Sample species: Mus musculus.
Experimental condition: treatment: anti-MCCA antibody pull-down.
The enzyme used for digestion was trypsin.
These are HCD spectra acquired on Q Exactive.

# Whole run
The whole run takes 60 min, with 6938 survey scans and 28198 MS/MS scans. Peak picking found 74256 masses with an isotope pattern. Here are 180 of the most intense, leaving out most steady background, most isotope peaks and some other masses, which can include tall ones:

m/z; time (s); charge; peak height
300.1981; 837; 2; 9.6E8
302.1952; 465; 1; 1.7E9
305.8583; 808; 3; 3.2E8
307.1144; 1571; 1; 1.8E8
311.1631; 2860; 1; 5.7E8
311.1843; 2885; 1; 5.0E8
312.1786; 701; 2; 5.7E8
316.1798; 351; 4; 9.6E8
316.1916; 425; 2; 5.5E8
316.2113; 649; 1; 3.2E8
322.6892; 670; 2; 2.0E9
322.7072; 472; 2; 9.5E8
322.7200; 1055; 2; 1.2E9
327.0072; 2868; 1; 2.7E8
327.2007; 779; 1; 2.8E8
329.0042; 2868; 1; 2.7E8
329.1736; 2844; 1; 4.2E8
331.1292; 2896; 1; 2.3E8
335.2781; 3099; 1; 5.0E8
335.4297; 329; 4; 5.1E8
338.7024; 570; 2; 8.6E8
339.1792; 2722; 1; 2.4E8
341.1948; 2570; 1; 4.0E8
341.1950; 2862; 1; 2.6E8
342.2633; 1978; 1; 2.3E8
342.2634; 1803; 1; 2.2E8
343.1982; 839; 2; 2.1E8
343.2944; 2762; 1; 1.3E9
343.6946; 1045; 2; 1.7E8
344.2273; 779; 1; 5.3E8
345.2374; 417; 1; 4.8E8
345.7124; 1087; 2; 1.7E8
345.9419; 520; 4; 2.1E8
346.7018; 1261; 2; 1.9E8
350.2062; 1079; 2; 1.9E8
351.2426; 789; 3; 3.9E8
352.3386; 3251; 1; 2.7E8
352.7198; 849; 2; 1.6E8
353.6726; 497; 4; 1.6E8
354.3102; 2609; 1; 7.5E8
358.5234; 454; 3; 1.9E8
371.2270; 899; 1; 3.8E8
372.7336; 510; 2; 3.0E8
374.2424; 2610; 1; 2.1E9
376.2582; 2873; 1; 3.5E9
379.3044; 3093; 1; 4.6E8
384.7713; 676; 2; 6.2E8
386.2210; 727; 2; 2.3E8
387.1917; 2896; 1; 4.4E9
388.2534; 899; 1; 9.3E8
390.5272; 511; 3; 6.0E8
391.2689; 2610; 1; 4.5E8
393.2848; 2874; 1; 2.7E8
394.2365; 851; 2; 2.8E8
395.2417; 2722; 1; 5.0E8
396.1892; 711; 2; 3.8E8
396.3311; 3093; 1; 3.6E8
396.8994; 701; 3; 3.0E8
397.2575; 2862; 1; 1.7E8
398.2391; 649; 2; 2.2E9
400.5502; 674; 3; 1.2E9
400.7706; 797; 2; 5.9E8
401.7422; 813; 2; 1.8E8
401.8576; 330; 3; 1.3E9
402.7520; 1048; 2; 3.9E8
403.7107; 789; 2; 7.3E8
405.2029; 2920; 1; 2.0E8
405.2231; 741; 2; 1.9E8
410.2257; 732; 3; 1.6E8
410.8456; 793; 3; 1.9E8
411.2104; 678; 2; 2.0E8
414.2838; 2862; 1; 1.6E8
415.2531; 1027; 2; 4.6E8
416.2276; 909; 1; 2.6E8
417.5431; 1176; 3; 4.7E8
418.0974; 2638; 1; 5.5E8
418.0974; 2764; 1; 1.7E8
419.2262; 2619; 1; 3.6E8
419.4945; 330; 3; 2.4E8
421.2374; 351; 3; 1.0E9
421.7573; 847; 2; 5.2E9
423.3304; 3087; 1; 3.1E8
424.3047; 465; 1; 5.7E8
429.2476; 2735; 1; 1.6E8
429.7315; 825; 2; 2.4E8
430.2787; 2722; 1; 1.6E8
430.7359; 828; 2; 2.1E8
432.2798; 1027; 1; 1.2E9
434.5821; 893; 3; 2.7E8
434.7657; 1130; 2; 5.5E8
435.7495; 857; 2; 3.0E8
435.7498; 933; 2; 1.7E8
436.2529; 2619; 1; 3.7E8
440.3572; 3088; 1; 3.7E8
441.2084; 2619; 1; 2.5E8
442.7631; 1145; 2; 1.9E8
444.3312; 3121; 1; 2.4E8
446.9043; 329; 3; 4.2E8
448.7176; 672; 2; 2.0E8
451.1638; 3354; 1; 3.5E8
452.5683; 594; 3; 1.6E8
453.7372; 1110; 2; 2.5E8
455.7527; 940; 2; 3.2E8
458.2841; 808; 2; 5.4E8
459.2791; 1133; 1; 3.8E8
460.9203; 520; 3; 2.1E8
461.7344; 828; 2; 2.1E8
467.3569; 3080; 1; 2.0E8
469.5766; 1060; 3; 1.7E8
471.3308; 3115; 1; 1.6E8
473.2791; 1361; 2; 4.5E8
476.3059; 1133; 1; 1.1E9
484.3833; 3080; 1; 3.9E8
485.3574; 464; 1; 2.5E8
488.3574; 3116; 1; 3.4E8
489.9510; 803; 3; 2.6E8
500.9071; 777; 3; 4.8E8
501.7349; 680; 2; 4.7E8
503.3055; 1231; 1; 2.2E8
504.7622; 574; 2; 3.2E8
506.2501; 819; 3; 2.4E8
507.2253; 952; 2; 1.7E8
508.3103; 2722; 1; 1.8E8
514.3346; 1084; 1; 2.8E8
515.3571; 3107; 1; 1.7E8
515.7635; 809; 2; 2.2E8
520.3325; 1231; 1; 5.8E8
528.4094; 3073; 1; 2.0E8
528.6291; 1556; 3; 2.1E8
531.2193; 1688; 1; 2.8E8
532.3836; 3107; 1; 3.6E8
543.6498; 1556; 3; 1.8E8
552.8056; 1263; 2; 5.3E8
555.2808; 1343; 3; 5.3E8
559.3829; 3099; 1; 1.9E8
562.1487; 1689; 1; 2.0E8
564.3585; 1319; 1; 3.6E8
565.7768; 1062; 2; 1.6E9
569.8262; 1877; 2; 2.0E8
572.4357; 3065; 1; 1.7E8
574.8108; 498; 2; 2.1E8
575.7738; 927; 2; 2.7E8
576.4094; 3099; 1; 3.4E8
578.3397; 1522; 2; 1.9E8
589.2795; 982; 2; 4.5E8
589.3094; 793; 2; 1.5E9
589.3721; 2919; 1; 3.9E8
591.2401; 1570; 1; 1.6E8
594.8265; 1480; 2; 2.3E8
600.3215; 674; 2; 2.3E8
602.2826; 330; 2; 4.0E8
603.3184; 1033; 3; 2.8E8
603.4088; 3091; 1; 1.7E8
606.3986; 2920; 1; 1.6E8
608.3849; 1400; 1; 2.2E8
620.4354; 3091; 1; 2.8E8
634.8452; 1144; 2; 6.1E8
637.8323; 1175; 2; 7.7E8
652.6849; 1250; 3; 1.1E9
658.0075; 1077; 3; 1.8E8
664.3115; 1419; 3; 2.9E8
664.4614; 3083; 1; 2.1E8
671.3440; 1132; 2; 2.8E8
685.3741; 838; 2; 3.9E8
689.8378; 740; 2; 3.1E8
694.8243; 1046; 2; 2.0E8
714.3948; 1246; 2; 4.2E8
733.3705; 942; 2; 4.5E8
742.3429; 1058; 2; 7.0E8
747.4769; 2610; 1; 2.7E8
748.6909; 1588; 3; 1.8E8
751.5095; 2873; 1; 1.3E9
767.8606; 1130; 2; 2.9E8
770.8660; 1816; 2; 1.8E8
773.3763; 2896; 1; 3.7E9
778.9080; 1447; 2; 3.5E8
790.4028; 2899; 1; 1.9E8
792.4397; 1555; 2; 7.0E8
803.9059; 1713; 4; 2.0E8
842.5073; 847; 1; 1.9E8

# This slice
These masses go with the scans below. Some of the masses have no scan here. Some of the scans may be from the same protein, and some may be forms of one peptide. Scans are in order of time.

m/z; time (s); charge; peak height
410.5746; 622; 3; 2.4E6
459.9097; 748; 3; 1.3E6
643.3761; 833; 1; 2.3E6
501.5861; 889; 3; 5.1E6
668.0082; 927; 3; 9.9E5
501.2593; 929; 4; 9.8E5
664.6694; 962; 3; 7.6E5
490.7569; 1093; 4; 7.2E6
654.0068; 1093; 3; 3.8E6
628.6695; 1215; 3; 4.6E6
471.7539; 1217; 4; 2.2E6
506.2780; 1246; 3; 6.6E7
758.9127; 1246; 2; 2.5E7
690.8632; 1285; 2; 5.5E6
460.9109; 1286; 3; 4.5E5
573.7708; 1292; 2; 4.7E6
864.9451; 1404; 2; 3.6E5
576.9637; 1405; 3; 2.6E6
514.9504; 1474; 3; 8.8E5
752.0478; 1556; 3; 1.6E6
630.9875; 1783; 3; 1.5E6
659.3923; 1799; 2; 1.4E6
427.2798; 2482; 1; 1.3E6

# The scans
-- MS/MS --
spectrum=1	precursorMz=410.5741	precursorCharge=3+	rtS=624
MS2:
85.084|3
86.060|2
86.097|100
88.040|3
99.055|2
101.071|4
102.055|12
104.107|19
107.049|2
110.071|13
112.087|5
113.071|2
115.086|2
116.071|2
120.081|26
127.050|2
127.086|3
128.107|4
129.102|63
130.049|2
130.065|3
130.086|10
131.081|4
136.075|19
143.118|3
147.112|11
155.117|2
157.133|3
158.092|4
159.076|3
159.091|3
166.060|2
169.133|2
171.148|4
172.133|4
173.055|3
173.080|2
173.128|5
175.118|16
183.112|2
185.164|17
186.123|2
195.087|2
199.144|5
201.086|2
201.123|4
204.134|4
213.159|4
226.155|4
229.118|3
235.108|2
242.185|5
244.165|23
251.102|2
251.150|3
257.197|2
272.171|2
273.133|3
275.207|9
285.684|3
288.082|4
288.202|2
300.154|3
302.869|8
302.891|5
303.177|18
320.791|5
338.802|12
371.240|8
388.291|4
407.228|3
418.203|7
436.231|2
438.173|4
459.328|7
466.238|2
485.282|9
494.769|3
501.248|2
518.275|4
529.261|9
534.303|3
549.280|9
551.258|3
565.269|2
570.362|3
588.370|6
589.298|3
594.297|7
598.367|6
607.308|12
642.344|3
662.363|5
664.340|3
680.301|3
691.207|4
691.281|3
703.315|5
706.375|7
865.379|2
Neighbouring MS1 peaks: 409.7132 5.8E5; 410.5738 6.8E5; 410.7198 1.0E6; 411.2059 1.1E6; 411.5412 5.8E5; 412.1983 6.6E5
Suggested sequence: LKGDDLQ(deam)AIKK
Conf.: 95%
Protein: Heterogeneous nuclear ribonucleoproteins C1/C2 (Hnrnpc, Q9Z204)
Annotation: imm L/I 86.10; imm D 88.04; y1-18 129.10; y1-17 130.09; y1 147.11; b2 242.19; y2-18 257.20; y2 275.21; int GDD 288.08; y3 388.29; y4 459.33; y9^2 494.77; b5 529.26; y5 588.37; b6 642.34

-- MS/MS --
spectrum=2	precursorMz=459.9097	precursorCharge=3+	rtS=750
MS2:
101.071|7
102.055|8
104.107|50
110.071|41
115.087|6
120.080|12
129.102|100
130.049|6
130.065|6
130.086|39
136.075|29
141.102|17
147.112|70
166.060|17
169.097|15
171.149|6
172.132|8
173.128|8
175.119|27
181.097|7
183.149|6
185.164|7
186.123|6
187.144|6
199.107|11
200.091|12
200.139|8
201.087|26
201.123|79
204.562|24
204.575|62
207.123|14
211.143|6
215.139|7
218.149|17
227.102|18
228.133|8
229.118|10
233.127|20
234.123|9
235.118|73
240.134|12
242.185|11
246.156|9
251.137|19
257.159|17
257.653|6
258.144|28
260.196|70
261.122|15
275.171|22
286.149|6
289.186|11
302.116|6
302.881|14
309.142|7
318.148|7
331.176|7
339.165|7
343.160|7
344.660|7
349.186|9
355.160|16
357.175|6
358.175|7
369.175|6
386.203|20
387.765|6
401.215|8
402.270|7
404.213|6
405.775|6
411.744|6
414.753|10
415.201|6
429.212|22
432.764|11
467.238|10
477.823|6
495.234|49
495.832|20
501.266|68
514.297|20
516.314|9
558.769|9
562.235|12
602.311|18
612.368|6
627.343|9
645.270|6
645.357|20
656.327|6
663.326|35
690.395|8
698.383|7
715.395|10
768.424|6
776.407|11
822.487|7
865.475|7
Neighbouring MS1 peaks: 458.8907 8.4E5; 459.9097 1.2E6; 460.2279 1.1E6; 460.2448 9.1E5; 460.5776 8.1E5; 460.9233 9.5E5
Suggested sequence: PHPYPALTPEQK
Conf.: 99%
Protein: Fructose-bisphosphate aldolase A (Aldoa, P05064)
Annotation: imm Q 101.07; imm E 102.06; imm H 110.07; y1-18 129.10; y1-17 130.09; imm Y 136.08; y1 147.11; a2 207.12; b2 235.12; y4^2 251.14; y2-18 257.16; y2-17 258.14; y2 275.17; int PEQ 355.16; int PYP 358.18; y3-18 386.20; y3 404.21; int PYPA 429.21; a4 467.24; b4 495.23; y4 501.27; y5 602.31; b6 663.33; y6 715.40; y7-18 768.42; b7 776.41; y8-18 865.48
Probably co-isolated: LPM(ox)GM(ox)TAENLAAK, 3+, precursor 460.23. Ions: b2 211.14; y2 218.15; y3 289.19; y4 402.27; b4 415.20; y5 516.31; b5 562.24; y6 645.36

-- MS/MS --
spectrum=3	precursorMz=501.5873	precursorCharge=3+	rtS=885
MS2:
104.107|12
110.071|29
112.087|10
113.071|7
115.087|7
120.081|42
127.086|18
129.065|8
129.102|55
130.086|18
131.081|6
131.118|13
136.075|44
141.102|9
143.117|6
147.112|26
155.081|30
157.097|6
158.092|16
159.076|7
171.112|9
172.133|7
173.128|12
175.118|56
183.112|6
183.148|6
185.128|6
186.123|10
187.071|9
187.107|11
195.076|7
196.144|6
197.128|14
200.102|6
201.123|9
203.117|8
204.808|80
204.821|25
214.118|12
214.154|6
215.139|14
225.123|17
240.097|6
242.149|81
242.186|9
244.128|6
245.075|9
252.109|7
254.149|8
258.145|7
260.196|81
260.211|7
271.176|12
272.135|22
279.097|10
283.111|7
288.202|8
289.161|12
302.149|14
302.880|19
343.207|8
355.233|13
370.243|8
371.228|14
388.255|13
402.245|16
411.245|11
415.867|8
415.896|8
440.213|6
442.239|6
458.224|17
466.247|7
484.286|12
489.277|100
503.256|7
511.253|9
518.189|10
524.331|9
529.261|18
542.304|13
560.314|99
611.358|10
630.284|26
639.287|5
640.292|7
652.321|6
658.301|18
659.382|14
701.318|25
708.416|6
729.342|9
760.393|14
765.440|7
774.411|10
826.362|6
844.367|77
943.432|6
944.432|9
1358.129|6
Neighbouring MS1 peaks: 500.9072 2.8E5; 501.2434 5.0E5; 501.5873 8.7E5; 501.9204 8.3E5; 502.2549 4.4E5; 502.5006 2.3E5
Suggested sequence: (ac)-KATDAEADVASLNR
Conf.: 65%
Protein: Tropomyosin alpha-1 chain (Tpm1, P58771) (or a close relative), if the peptide is right
Annotation: imm R-17 112.09; a1 143.12; y1-17 158.09; b1 171.11; y1 175.12; a2 214.15; b2-17 225.12; b2 242.15; int VAS 258.15; y2-17 272.14; y2 289.16; int VASL 371.23; y3 402.25; b4-18 440.21; b4 458.22; y4 489.28; b5-18 511.25; b5 529.26; y5-18 542.30; y5 560.31; b6-18 640.29; b6 658.30; y6 659.38; b7 729.34; y7 774.41; b8-18 826.36; b8 844.37; b9 943.43

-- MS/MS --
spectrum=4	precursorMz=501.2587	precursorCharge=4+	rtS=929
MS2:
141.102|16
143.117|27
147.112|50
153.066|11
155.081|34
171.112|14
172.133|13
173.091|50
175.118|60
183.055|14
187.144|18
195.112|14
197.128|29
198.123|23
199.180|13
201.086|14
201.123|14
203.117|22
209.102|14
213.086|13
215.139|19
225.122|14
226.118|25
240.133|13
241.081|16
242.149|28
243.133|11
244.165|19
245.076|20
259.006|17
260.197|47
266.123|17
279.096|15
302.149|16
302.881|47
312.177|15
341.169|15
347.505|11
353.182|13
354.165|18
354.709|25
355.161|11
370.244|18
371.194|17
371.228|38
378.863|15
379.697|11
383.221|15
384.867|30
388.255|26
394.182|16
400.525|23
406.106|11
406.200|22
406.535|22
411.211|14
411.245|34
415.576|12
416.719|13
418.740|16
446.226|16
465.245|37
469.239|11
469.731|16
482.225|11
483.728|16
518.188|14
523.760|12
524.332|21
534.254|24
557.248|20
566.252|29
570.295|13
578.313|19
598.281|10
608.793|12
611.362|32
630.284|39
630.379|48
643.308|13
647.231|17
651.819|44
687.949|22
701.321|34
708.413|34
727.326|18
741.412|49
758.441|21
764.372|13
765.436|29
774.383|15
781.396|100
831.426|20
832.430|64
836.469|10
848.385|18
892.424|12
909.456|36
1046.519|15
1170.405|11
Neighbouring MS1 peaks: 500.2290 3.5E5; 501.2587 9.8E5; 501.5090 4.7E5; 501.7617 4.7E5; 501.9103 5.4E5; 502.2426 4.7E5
Suggested sequence: (+26)-AQKDEEKM(ox)EIQEIQLK
Conf.: 90%
Protein: Tropomyosin alpha-1 chain (Tpm1, P58771)
Annotation: y1 147.11; a2 198.12; b2 226.12; y2 260.20; b6-18^2 355.16; y3-18 370.24; y3-17 371.23; y3 388.26; b4 469.24; b9-18^2 557.25; b9^2 566.25; b5 598.28; y5 630.38; b6 727.33; y6-17 741.41; y6 758.44

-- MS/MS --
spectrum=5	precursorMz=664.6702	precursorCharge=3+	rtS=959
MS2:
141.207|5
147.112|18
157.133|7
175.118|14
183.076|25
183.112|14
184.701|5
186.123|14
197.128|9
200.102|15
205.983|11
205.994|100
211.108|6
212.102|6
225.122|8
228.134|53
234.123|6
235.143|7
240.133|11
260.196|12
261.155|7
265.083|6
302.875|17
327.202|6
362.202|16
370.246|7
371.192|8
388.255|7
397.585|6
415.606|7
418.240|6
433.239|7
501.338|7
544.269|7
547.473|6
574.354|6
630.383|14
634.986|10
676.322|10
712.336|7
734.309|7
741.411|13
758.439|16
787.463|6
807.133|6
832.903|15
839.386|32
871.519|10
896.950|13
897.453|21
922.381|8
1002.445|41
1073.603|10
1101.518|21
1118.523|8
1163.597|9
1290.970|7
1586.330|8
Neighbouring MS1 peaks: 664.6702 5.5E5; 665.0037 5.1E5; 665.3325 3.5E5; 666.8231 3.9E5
Compared with scan 4, the neutral mass is about 10.02 Da lighter. Shared peaks include that scan's y1, y2, y3, y5 and y6.
Suggested sequence: AQKDEEKM(diox)EIQEIQLK
Conf.: 85%
Protein: Tropomyosin alpha-1 chain (Tpm1, P58771)
Annotation: y1 147.11; b2-17 183.08; b2 200.10; y2 260.20; y3-18 370.25; int EIQ 371.19; y3 388.26; y4 501.34; y5 630.38; y6-17 741.41; y6 758.44; y13^2 832.90; y7 871.52; y14^2 896.95; y14^2 isotope 897.45; y9 1163.60

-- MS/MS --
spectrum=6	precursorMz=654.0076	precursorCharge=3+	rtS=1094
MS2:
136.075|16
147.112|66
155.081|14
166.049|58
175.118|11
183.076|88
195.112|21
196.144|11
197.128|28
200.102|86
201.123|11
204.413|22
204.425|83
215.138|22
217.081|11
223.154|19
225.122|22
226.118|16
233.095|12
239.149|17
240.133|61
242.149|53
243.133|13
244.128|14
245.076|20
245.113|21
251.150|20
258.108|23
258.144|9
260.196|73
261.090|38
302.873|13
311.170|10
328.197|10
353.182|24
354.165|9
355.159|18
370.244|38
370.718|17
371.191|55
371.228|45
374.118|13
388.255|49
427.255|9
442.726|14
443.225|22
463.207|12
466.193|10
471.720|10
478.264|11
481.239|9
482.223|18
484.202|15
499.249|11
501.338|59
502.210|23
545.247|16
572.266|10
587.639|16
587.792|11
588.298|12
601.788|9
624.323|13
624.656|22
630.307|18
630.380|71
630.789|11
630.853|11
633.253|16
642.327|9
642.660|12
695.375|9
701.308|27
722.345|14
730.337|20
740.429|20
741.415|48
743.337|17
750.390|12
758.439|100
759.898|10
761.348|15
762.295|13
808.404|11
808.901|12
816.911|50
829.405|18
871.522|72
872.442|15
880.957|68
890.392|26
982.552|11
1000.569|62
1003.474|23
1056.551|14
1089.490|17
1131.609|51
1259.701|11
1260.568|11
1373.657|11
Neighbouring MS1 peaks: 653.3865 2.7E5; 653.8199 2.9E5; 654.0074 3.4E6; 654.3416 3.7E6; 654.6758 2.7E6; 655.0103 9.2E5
Compared with scan 5, the neutral mass is about 31.99 Da lighter. Recurring here: scan 5's b2, y1, y2, y3, y4, y5, y6 and y7. Shifted by that mass, divided by the ion's charge: scan 5's y9 to 1131.61, y13^2 to 816.91, y14^2 to 880.96.
Suggested sequence: AQKDEEKMEIQEIQLK
Conf.: 99%
Protein: Tropomyosin alpha-1 chain (Tpm1, P58771)
Annotation: y1 147.11; b2-17 183.08; b2 200.10; int EI-28 215.14; int DE-28 217.08; int EI-18 225.12; int ME-28 233.10; int EK-18 240.13; int IQ 242.15; int EI 243.13; int KD 244.13; int DE 245.08; int QE 258.11; int EK 258.14; y2 260.20; int ME 261.09; b3-17 311.17; b3 328.20; int EIQ-18 353.18; y3-18 370.24; y6-18^2 370.72; int EIQ 371.19; y3-17 371.23; int DEE 374.12; y3 388.26; b4 443.23; b8-18^2 471.72; int QEIQ 499.25; y4 501.34; int KDEE 502.21; b9^2 545.25; b5 572.27; y14^3 587.64; b10^2 601.79; y5 630.38; b6 701.31; b12^2 730.34; y6-18 740.43; y6-17 741.42; y12-18^2 750.39; y6 758.44; y13^2 816.91; b7 829.41; y7 871.52; y14-17^2 872.44; y14^2 880.96; y8-18 982.55; y8 1000.57; b9 1089.49; y9 1131.61; y10 1259.70

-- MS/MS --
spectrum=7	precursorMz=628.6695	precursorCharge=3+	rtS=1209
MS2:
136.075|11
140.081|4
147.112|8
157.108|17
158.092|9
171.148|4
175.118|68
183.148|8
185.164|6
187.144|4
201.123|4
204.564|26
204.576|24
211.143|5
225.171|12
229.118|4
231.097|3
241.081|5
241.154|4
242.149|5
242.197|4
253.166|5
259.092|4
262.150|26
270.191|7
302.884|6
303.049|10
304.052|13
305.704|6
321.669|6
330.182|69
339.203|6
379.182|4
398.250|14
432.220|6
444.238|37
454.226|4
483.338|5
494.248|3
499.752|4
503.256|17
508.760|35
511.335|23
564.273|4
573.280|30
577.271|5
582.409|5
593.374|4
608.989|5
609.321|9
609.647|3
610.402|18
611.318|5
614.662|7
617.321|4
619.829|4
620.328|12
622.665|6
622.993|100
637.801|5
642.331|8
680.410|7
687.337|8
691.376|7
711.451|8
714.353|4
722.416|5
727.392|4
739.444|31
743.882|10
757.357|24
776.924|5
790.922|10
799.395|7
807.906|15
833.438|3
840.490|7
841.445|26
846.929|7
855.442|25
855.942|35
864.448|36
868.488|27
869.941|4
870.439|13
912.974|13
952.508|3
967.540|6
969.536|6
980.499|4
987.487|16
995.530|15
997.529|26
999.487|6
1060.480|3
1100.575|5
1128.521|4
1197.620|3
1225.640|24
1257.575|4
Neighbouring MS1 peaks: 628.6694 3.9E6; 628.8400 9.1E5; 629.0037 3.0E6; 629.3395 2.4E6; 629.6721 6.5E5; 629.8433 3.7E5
Suggested sequence: RIQLVEEELDRAQER
Conf.: 99%
Protein: Tropomyosin alpha-1 chain (Tpm1, P58771) (or a close relative)
Annotation: y1-18 157.11; y1-17 158.09; y1 175.12; int VE-28 201.12; int VE 229.12; int EE-28 231.10; int EE-18 241.08; int IQ 242.15; a2 242.20; b2-17 253.17; int EE 259.09; b2 270.19; b5^2 305.70; y5-17^2 321.67; y5^2 330.18; y6-17^2 379.18; b3 398.25; y3 432.22; y7^2 444.24; a4 483.34; y8-18^2 499.75; y4 503.26; y8^2 508.76; b4 511.34; y9-18^2 564.27; y9^2 573.28; a5 582.41; b5-17 593.37; b5 610.40; parent-18^3 622.67; parent-17^3 622.99; y10^2 637.80; y5-17 642.33; y11^2 687.34; b11^2 691.38; a6 711.45; b6-17 722.42; b6 739.44; y12^2 743.88; y6-17 757.36; b13^2 790.92; y13-17^2 799.40; y13^2 807.91; a7 840.49; b14-17^2 846.93; b14^2 855.44; y14-17^2 855.94; y14^2 864.45; b7 868.49; y7-17 870.44; a8 969.54; b8-17 980.50; b8 997.53; y8-17 999.49; y9-17 1128.52; b10 1225.64; y10-17 1257.58

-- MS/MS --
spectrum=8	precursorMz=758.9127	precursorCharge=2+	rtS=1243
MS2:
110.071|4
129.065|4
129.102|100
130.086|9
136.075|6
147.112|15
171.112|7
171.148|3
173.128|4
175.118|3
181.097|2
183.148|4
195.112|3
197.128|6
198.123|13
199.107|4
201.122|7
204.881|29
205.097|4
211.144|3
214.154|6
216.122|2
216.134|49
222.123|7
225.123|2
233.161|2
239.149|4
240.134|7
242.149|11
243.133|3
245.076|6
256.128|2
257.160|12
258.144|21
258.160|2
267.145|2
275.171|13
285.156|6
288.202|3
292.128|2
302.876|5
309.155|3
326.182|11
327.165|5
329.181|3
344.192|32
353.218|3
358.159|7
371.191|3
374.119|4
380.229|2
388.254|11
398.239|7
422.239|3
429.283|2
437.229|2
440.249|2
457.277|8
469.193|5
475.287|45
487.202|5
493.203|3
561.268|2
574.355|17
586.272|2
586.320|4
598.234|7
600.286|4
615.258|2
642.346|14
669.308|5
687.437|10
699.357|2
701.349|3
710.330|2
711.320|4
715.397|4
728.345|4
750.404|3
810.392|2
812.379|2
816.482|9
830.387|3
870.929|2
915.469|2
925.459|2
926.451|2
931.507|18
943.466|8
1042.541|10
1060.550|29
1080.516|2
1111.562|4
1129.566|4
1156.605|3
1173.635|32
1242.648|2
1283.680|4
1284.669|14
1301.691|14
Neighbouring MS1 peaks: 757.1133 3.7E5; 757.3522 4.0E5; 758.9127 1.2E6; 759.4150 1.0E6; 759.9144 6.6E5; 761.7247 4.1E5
Suggested sequence: SKQLEDELVSLQK
Conf.: 99%
Protein: Tropomyosin alpha-1 chain (Tpm1, P58771)
Annotation: y1-18 129.10; y1-17 130.09; y1 147.11; int SL-28 173.13; b2-18 198.12; b2-17 199.11; int SL 201.12; int QL-28 214.15; b2 216.13; int LE-18 225.12; int QL 242.15; int LE 243.13; int ED 245.08; y2-18 257.16; y2-17 258.14; y2 275.17; b3-18 326.18; b3-17 327.17; int SLQ 329.18; b3 344.19; int LED 358.16; int QLE 371.19; int EDE 374.12; y3 388.25; a4 429.28; b4-17 440.25; b4 457.28; y4 475.29; int LEDE 487.20; y5 574.36; b5 586.32; y11-18^2 642.35; y6 687.44; b6 701.35; y12^2 715.40; parent-17^2 750.40; b7-18 812.38; y7 816.48; b7 830.39; b8-18 925.46; b8-17 926.45; y8 931.51; b8 943.47; b9 1042.54; y9 1060.55; b10-18 1111.56; b10 1129.57; y10-17 1156.61; y10 1173.64; b11 1242.65; y11-18 1283.68; y11-17 1284.67; y11 1301.69

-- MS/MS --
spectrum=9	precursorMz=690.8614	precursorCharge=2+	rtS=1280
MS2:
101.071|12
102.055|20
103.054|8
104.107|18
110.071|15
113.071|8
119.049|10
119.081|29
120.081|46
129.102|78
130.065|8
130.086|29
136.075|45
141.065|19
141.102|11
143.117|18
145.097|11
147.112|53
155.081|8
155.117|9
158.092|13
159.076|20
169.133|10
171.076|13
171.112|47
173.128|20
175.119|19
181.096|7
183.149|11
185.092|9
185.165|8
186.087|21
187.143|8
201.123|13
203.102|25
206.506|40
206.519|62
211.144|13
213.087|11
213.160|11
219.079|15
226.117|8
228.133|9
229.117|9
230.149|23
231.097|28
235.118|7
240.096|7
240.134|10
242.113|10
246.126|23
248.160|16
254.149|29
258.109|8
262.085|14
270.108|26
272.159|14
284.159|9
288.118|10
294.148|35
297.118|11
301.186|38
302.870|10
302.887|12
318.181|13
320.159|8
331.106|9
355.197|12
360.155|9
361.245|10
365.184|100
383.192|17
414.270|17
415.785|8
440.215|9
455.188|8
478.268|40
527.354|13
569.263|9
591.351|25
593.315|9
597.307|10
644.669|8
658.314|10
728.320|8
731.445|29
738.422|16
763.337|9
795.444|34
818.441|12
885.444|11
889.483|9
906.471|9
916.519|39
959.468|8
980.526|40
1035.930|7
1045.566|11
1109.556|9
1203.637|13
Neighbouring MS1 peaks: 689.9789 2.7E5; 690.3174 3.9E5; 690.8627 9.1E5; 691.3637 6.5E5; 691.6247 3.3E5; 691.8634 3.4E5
Suggested sequence: IGTEGQGFLIAM(ox)K
Conf.: 99%
Protein: Isobutyryl-CoA dehydrogenase, mitochondrial (Acad8, Q9D7B6)
Annotation: imm Q 101.07; imm E 102.06; imm F 120.08; y1-18 129.10; y1-17 130.09; a2 143.12; y1 147.11; b2 171.11; y2-64 230.15; b3-18 254.15; int GTE-18 270.11; b3 272.16; int GTE 288.12; y2 294.15; y3-64 301.19; int GFL 318.18; y3 365.18; b4-18 383.19; y4-64 414.27; b5-18 440.22; y4 478.27; y5-64 527.35; y5 591.35; y7-64 731.45; y6 738.42; y7 795.44; b9-18 885.44; y8-17 906.47; y9-64 916.52; y9 980.53; y10-64 1045.57; y10 1109.56; y12-64 1203.64

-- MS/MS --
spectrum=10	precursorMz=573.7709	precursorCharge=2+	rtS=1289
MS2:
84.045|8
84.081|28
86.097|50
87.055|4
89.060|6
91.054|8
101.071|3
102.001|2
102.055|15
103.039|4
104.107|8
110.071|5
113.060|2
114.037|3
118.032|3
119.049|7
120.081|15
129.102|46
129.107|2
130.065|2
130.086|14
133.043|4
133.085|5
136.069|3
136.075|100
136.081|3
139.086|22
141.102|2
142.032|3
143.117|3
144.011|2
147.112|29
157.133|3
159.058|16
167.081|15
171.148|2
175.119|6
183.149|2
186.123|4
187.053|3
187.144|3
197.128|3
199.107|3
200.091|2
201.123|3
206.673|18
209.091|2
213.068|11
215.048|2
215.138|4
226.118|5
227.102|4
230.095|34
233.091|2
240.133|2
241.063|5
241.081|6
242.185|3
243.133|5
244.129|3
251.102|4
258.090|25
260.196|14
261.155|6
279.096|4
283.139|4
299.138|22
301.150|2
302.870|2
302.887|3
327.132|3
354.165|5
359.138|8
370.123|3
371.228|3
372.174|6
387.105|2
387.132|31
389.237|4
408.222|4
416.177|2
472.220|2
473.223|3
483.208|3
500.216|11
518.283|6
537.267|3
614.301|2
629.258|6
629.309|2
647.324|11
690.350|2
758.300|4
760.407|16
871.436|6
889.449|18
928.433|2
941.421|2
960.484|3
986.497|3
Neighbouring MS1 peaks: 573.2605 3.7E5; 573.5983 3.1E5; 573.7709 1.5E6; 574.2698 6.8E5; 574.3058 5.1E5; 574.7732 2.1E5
Suggested sequence: (+26)-C(cam)AELEEELK
Conf.: 90%
Protein: Tropomyosin alpha-1 chain (Tpm1, P58771)
Annotation: imm E-18 84.05; imm K-17 84.08; imm L/I 86.10; imm E 102.06; y1-18 129.10; y1-17 130.09; imm C(cam) 133.04; y1 147.11; a1 159.06; b1 187.05; a2 230.10; y2-18 242.19; b2 258.09; y2 260.20; int ELE-18 354.17; a3 359.14; y3-18 371.23; int ELE 372.17; b3 387.13; y3 389.24; a4 472.22; b4 500.22; y4 518.28; b5 629.26; y5-18 629.31; y5 647.32; b6 758.30; y6 760.41; y7-18 871.44; y7 889.45; y8 960.48

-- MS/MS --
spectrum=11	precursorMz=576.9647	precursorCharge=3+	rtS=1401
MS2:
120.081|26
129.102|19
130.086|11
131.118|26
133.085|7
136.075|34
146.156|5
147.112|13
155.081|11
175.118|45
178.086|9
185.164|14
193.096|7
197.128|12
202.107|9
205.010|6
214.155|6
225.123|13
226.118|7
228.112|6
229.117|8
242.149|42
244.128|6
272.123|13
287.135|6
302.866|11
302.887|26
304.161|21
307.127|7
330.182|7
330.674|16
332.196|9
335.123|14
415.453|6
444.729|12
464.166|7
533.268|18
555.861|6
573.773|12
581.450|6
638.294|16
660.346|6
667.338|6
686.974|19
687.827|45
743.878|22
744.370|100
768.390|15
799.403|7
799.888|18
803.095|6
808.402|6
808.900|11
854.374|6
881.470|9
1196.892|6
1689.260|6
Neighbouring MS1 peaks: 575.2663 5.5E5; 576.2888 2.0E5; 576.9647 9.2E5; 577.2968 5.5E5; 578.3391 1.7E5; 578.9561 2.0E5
Suggested sequence: IQLVEEELDRAQ(deam)ER
Conf.: 98%
Protein: Tropomyosin alpha-1 chain (Tpm1, P58771) (or a close relative)
Annotation: y1 175.12; a2 214.16; b2-17 225.12; int VE 229.12; b2 242.15; y2-17 287.14; y2 304.16; y5^2 330.67; y7^2 444.73; y9^2 573.77; y10^2 638.29; y5 660.35; y11^2 687.83; y12^2 744.37; y13-17^2 799.89; y13^2 808.40; y13^2 isotope 808.90

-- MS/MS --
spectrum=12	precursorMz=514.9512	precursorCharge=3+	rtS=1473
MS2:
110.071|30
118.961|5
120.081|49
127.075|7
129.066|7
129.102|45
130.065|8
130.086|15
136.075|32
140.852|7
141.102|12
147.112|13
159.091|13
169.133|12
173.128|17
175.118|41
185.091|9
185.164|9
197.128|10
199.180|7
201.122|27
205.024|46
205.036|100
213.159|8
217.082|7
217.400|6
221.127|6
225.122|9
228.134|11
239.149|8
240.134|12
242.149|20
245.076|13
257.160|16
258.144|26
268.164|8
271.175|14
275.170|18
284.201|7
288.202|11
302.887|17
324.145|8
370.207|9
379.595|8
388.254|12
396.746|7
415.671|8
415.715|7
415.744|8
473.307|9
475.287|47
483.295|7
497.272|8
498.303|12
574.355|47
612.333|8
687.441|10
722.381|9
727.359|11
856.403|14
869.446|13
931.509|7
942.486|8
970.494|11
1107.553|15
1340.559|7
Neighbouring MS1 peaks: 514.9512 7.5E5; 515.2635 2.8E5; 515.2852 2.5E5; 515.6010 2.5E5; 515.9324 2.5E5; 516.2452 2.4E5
Compared with scan 8, the neutral mass is about 26.02 Da heavier. Shared peaks include that scan's y1, y2, y3, y4, y5, y6 and y8. Moved by the same mass: scan 8's b2 to 242.15, b3 to 370.21, b4 to 483.30, b5 to 612.33, b6 to 727.36.
Suggested sequence: (+26)-SKQLEDELVSLQK
Conf.: 80%
Protein: Tropomyosin alpha-1 chain (Tpm1, P58771), if the peptide is right
Annotation: y1-18 129.10; y1-17 130.09; y1 147.11; b2-17 225.12; b2 242.15; y2-18 257.16; y2-17 258.14; y2 275.17; b3 370.21; y3 388.25; y4 475.29; b4 483.30; y5 574.36; b5 612.33; y6 687.44; b6 727.36; b7 856.40; y8 931.51

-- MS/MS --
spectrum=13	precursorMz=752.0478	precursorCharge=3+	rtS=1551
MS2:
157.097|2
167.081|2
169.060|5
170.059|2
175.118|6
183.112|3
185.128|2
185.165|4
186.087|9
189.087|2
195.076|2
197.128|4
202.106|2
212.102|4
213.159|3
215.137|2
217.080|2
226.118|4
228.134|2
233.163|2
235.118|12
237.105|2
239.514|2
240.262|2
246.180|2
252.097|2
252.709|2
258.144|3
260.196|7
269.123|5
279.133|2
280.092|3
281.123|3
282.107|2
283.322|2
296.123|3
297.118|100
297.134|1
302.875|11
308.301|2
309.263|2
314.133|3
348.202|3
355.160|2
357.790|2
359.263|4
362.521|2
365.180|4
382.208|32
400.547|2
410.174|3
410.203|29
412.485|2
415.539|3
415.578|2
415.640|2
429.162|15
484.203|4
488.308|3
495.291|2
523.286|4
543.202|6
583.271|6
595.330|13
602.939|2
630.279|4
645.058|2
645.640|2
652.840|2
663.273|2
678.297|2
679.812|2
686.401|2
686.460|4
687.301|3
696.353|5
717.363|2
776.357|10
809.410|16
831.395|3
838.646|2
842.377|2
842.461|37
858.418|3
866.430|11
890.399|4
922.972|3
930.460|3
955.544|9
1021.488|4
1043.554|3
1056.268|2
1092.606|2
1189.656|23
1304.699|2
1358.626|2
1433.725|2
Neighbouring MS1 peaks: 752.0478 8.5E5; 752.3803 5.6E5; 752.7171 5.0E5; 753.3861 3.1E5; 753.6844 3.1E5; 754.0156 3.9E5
Suggested sequence: (pyro)-QGQIINPSEDPHLPQEEVLK
Conf.: 99%
Protein: 2-oxoisovalerate dehydrogenase subunit alpha, mitochondrial (Bckdha, P50136)
Annotation: b2 169.06; int VL-28 185.17; int GQ 186.09; int SE-28 189.09; int NP 212.10; int VL 213.16; int SE 217.08; int PQ 226.12; int IN 228.13; int PH 235.12; y2 260.20; a3 269.12; b3-17 280.09; int PSE-18 296.12; b3 297.12; int PSE 314.13; int PHL 348.20; int PQE 355.16; y3 359.26; a4 382.21; b4 410.20; int PSED 429.16; int PQEE 484.20; y4 488.31; a5 495.29; b5 523.29; int PQEEV 583.27; y10^2 595.33; y11^2 652.84; int PSEDPH 663.27; int PQEEVL 696.35; y12^2 717.36; y14^2 809.41; y7 842.46; y15^2 866.43; y16^2 922.97; y8 955.54; y18^2 1043.55; y9 1092.61; y10 1189.66; y11 1304.70; y12 1433.73

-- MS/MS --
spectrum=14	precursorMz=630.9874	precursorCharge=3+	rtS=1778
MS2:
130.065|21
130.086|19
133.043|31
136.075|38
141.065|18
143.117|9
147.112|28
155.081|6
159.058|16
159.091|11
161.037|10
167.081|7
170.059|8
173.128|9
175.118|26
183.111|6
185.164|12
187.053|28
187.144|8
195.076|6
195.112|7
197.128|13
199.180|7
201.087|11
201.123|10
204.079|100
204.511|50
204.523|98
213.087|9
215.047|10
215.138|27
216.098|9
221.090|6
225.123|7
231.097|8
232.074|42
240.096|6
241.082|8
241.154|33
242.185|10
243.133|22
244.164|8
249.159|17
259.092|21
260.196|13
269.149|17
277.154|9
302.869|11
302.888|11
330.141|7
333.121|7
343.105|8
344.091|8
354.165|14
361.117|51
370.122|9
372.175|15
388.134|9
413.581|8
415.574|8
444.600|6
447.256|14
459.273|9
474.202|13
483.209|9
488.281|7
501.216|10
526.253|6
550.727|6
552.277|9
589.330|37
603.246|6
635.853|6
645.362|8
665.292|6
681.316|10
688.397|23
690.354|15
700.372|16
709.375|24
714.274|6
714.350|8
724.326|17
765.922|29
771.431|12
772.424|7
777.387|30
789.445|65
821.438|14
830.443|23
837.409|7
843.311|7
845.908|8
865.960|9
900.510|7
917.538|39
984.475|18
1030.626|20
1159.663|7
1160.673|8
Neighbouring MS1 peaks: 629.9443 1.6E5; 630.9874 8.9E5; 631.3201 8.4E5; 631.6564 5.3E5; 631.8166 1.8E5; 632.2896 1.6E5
Suggested sequence: C(cam)AELEEELKTVTNNLK
Conf.: 99%
Protein: Tropomyosin alpha-1 chain (Tpm1, P58771)
Annotation: y1-17 130.09; a1 133.04; y1 147.11; int TV-28 173.13; int TV-18 183.11; int AE 201.09; int TV 201.12; a2 204.08; int EL-28 215.14; int TN 216.10; int EL-18 225.12; int EE-28 231.10; b2 232.07; int EE-18 241.08; y2-18 242.19; int EL 243.13; int EE 259.09; y2 260.20; int TNN 330.14; a3 333.12; b3-18 343.11; int ELE-18 354.17; b3 361.12; int EEE-18 370.12; int ELE 372.18; int EEE 388.13; y8^2 459.27; b4 474.20; y4 488.28; int ELEE 501.22; y5 589.33; b5 603.25; y11-18^2 635.85; y6 688.40; y12-18^2 700.37; y12^2 709.38; b6-18 714.27; y13^2 765.92; y7-18 771.43; y7-17 772.42; y7 789.45; y14-18^2 821.44; y14^2 830.44; b7-18 843.31; y15^2 865.96; y8-17 900.51; y8 917.54; y9 1030.63; y10 1159.66; y10 isotope 1160.67

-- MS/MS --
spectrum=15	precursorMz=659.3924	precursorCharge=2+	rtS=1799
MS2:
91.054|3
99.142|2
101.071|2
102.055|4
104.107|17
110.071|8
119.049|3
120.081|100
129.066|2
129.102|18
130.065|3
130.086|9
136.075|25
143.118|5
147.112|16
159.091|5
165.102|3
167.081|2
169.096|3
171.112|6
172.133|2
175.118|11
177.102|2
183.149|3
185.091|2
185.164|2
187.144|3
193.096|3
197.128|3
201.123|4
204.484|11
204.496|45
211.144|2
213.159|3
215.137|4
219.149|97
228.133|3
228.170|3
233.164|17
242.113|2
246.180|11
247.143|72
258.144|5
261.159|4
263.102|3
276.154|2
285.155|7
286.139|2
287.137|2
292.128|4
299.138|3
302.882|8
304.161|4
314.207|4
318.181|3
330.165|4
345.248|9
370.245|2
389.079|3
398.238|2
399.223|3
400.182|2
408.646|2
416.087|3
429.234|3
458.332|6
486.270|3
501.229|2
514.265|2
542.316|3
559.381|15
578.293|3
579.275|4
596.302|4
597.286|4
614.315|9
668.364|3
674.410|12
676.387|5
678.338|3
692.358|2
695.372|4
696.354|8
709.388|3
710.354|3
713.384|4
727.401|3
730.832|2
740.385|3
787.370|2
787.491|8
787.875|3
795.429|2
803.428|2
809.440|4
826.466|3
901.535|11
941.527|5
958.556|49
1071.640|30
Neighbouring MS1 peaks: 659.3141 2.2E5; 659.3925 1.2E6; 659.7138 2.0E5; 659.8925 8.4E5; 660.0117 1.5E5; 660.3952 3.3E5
Suggested sequence: VFIGNLN(deam)TLVVK
Conf.: 99%
Protein: Heterogeneous nuclear ribonucleoproteins C1/C2 (Hnrnpc, Q9Z204)
Annotation: imm F 120.08; y1-18 129.10; y1-17 130.09; int IG-28 143.12; y1 147.11; int IG 171.11; int LV-28 185.16; int TL-28 187.14; int TL-18 197.13; int LV 213.16; int TL 215.14; a2 219.15; int NL 228.13; y2-18 228.17; int FI-28 233.16; y2 246.18; b2 247.14; int FI 261.16; int IGN 285.16; int TLV 314.21; int FIG 318.18; int LN(deam)T 330.17; y3 345.25; int IGNL 398.24; int GNLN(deam) 400.18; int N(deam)TLV 429.23; y4 458.33; b5-17 514.27; y5 559.38; y6 674.41; y7 787.49; y8 901.54; y9-17 941.53; y9 958.56; y10 1071.64

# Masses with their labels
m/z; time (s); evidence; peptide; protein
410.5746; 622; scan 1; LKGDDLQ(deam)AIKK; Hnrnpc
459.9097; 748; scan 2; PHPYPALTPEQK; Aldoa
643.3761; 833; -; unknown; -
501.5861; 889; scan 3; (ac)-KATDAEADVASLNR (uncertain); Tpm1 (or a close relative), if the peptide is right
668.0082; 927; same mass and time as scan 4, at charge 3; (+26)-AQKDEEKM(ox)EIQEIQLK; Tpm1
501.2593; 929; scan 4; (+26)-AQKDEEKM(ox)EIQEIQLK; Tpm1
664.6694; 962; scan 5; AQKDEEKM(diox)EIQEIQLK; Tpm1
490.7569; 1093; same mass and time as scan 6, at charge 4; AQKDEEKMEIQEIQLK; Tpm1
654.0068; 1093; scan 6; AQKDEEKMEIQEIQLK; Tpm1
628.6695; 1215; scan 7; RIQLVEEELDRAQER; Tpm1 (or a close relative)
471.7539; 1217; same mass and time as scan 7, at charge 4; RIQLVEEELDRAQER; Tpm1 (or a close relative)
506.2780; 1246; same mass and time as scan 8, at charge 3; SKQLEDELVSLQK; Tpm1
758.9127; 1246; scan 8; SKQLEDELVSLQK; Tpm1
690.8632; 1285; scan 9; IGTEGQGFLIAM(ox)K; Acad8
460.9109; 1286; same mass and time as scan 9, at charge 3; IGTEGQGFLIAM(ox)K; Acad8
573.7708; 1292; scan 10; (+26)-C(cam)AELEEELK; Tpm1
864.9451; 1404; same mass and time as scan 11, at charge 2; IQLVEEELDRAQ(deam)ER; Tpm1 (or a close relative)
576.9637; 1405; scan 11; IQLVEEELDRAQ(deam)ER; Tpm1 (or a close relative)
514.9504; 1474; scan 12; (+26)-SKQLEDELVSLQK (uncertain); Tpm1, if the peptide is right
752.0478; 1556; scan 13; (pyro)-QGQIINPSEDPHLPQEEVLK; Bckdha
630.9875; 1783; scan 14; C(cam)AELEEELKTVTNNLK; Tpm1
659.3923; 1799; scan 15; VFIGNLN(deam)TLVVK; Hnrnpc
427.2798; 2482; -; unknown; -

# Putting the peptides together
- Scans 1 and 15: 2 peptides of Heterogeneous nuclear ribonucleoproteins C1/C2 (Hnrnpc, Q9Z204). These scans cover residues 18-29 and 189-199 of its 313 residues.
- Scans 4, 5, 6, 7, 8, 10, 11 and 14: 6 peptides of Tropomyosin alpha-1 chain (Tpm1, P58771). These scans cover residues 36-48, 91-105, 134-149 and 190-205 of its 284 residues. 2 of the peptides could also come from a close relative. Scans 3 and 12 may belong here too.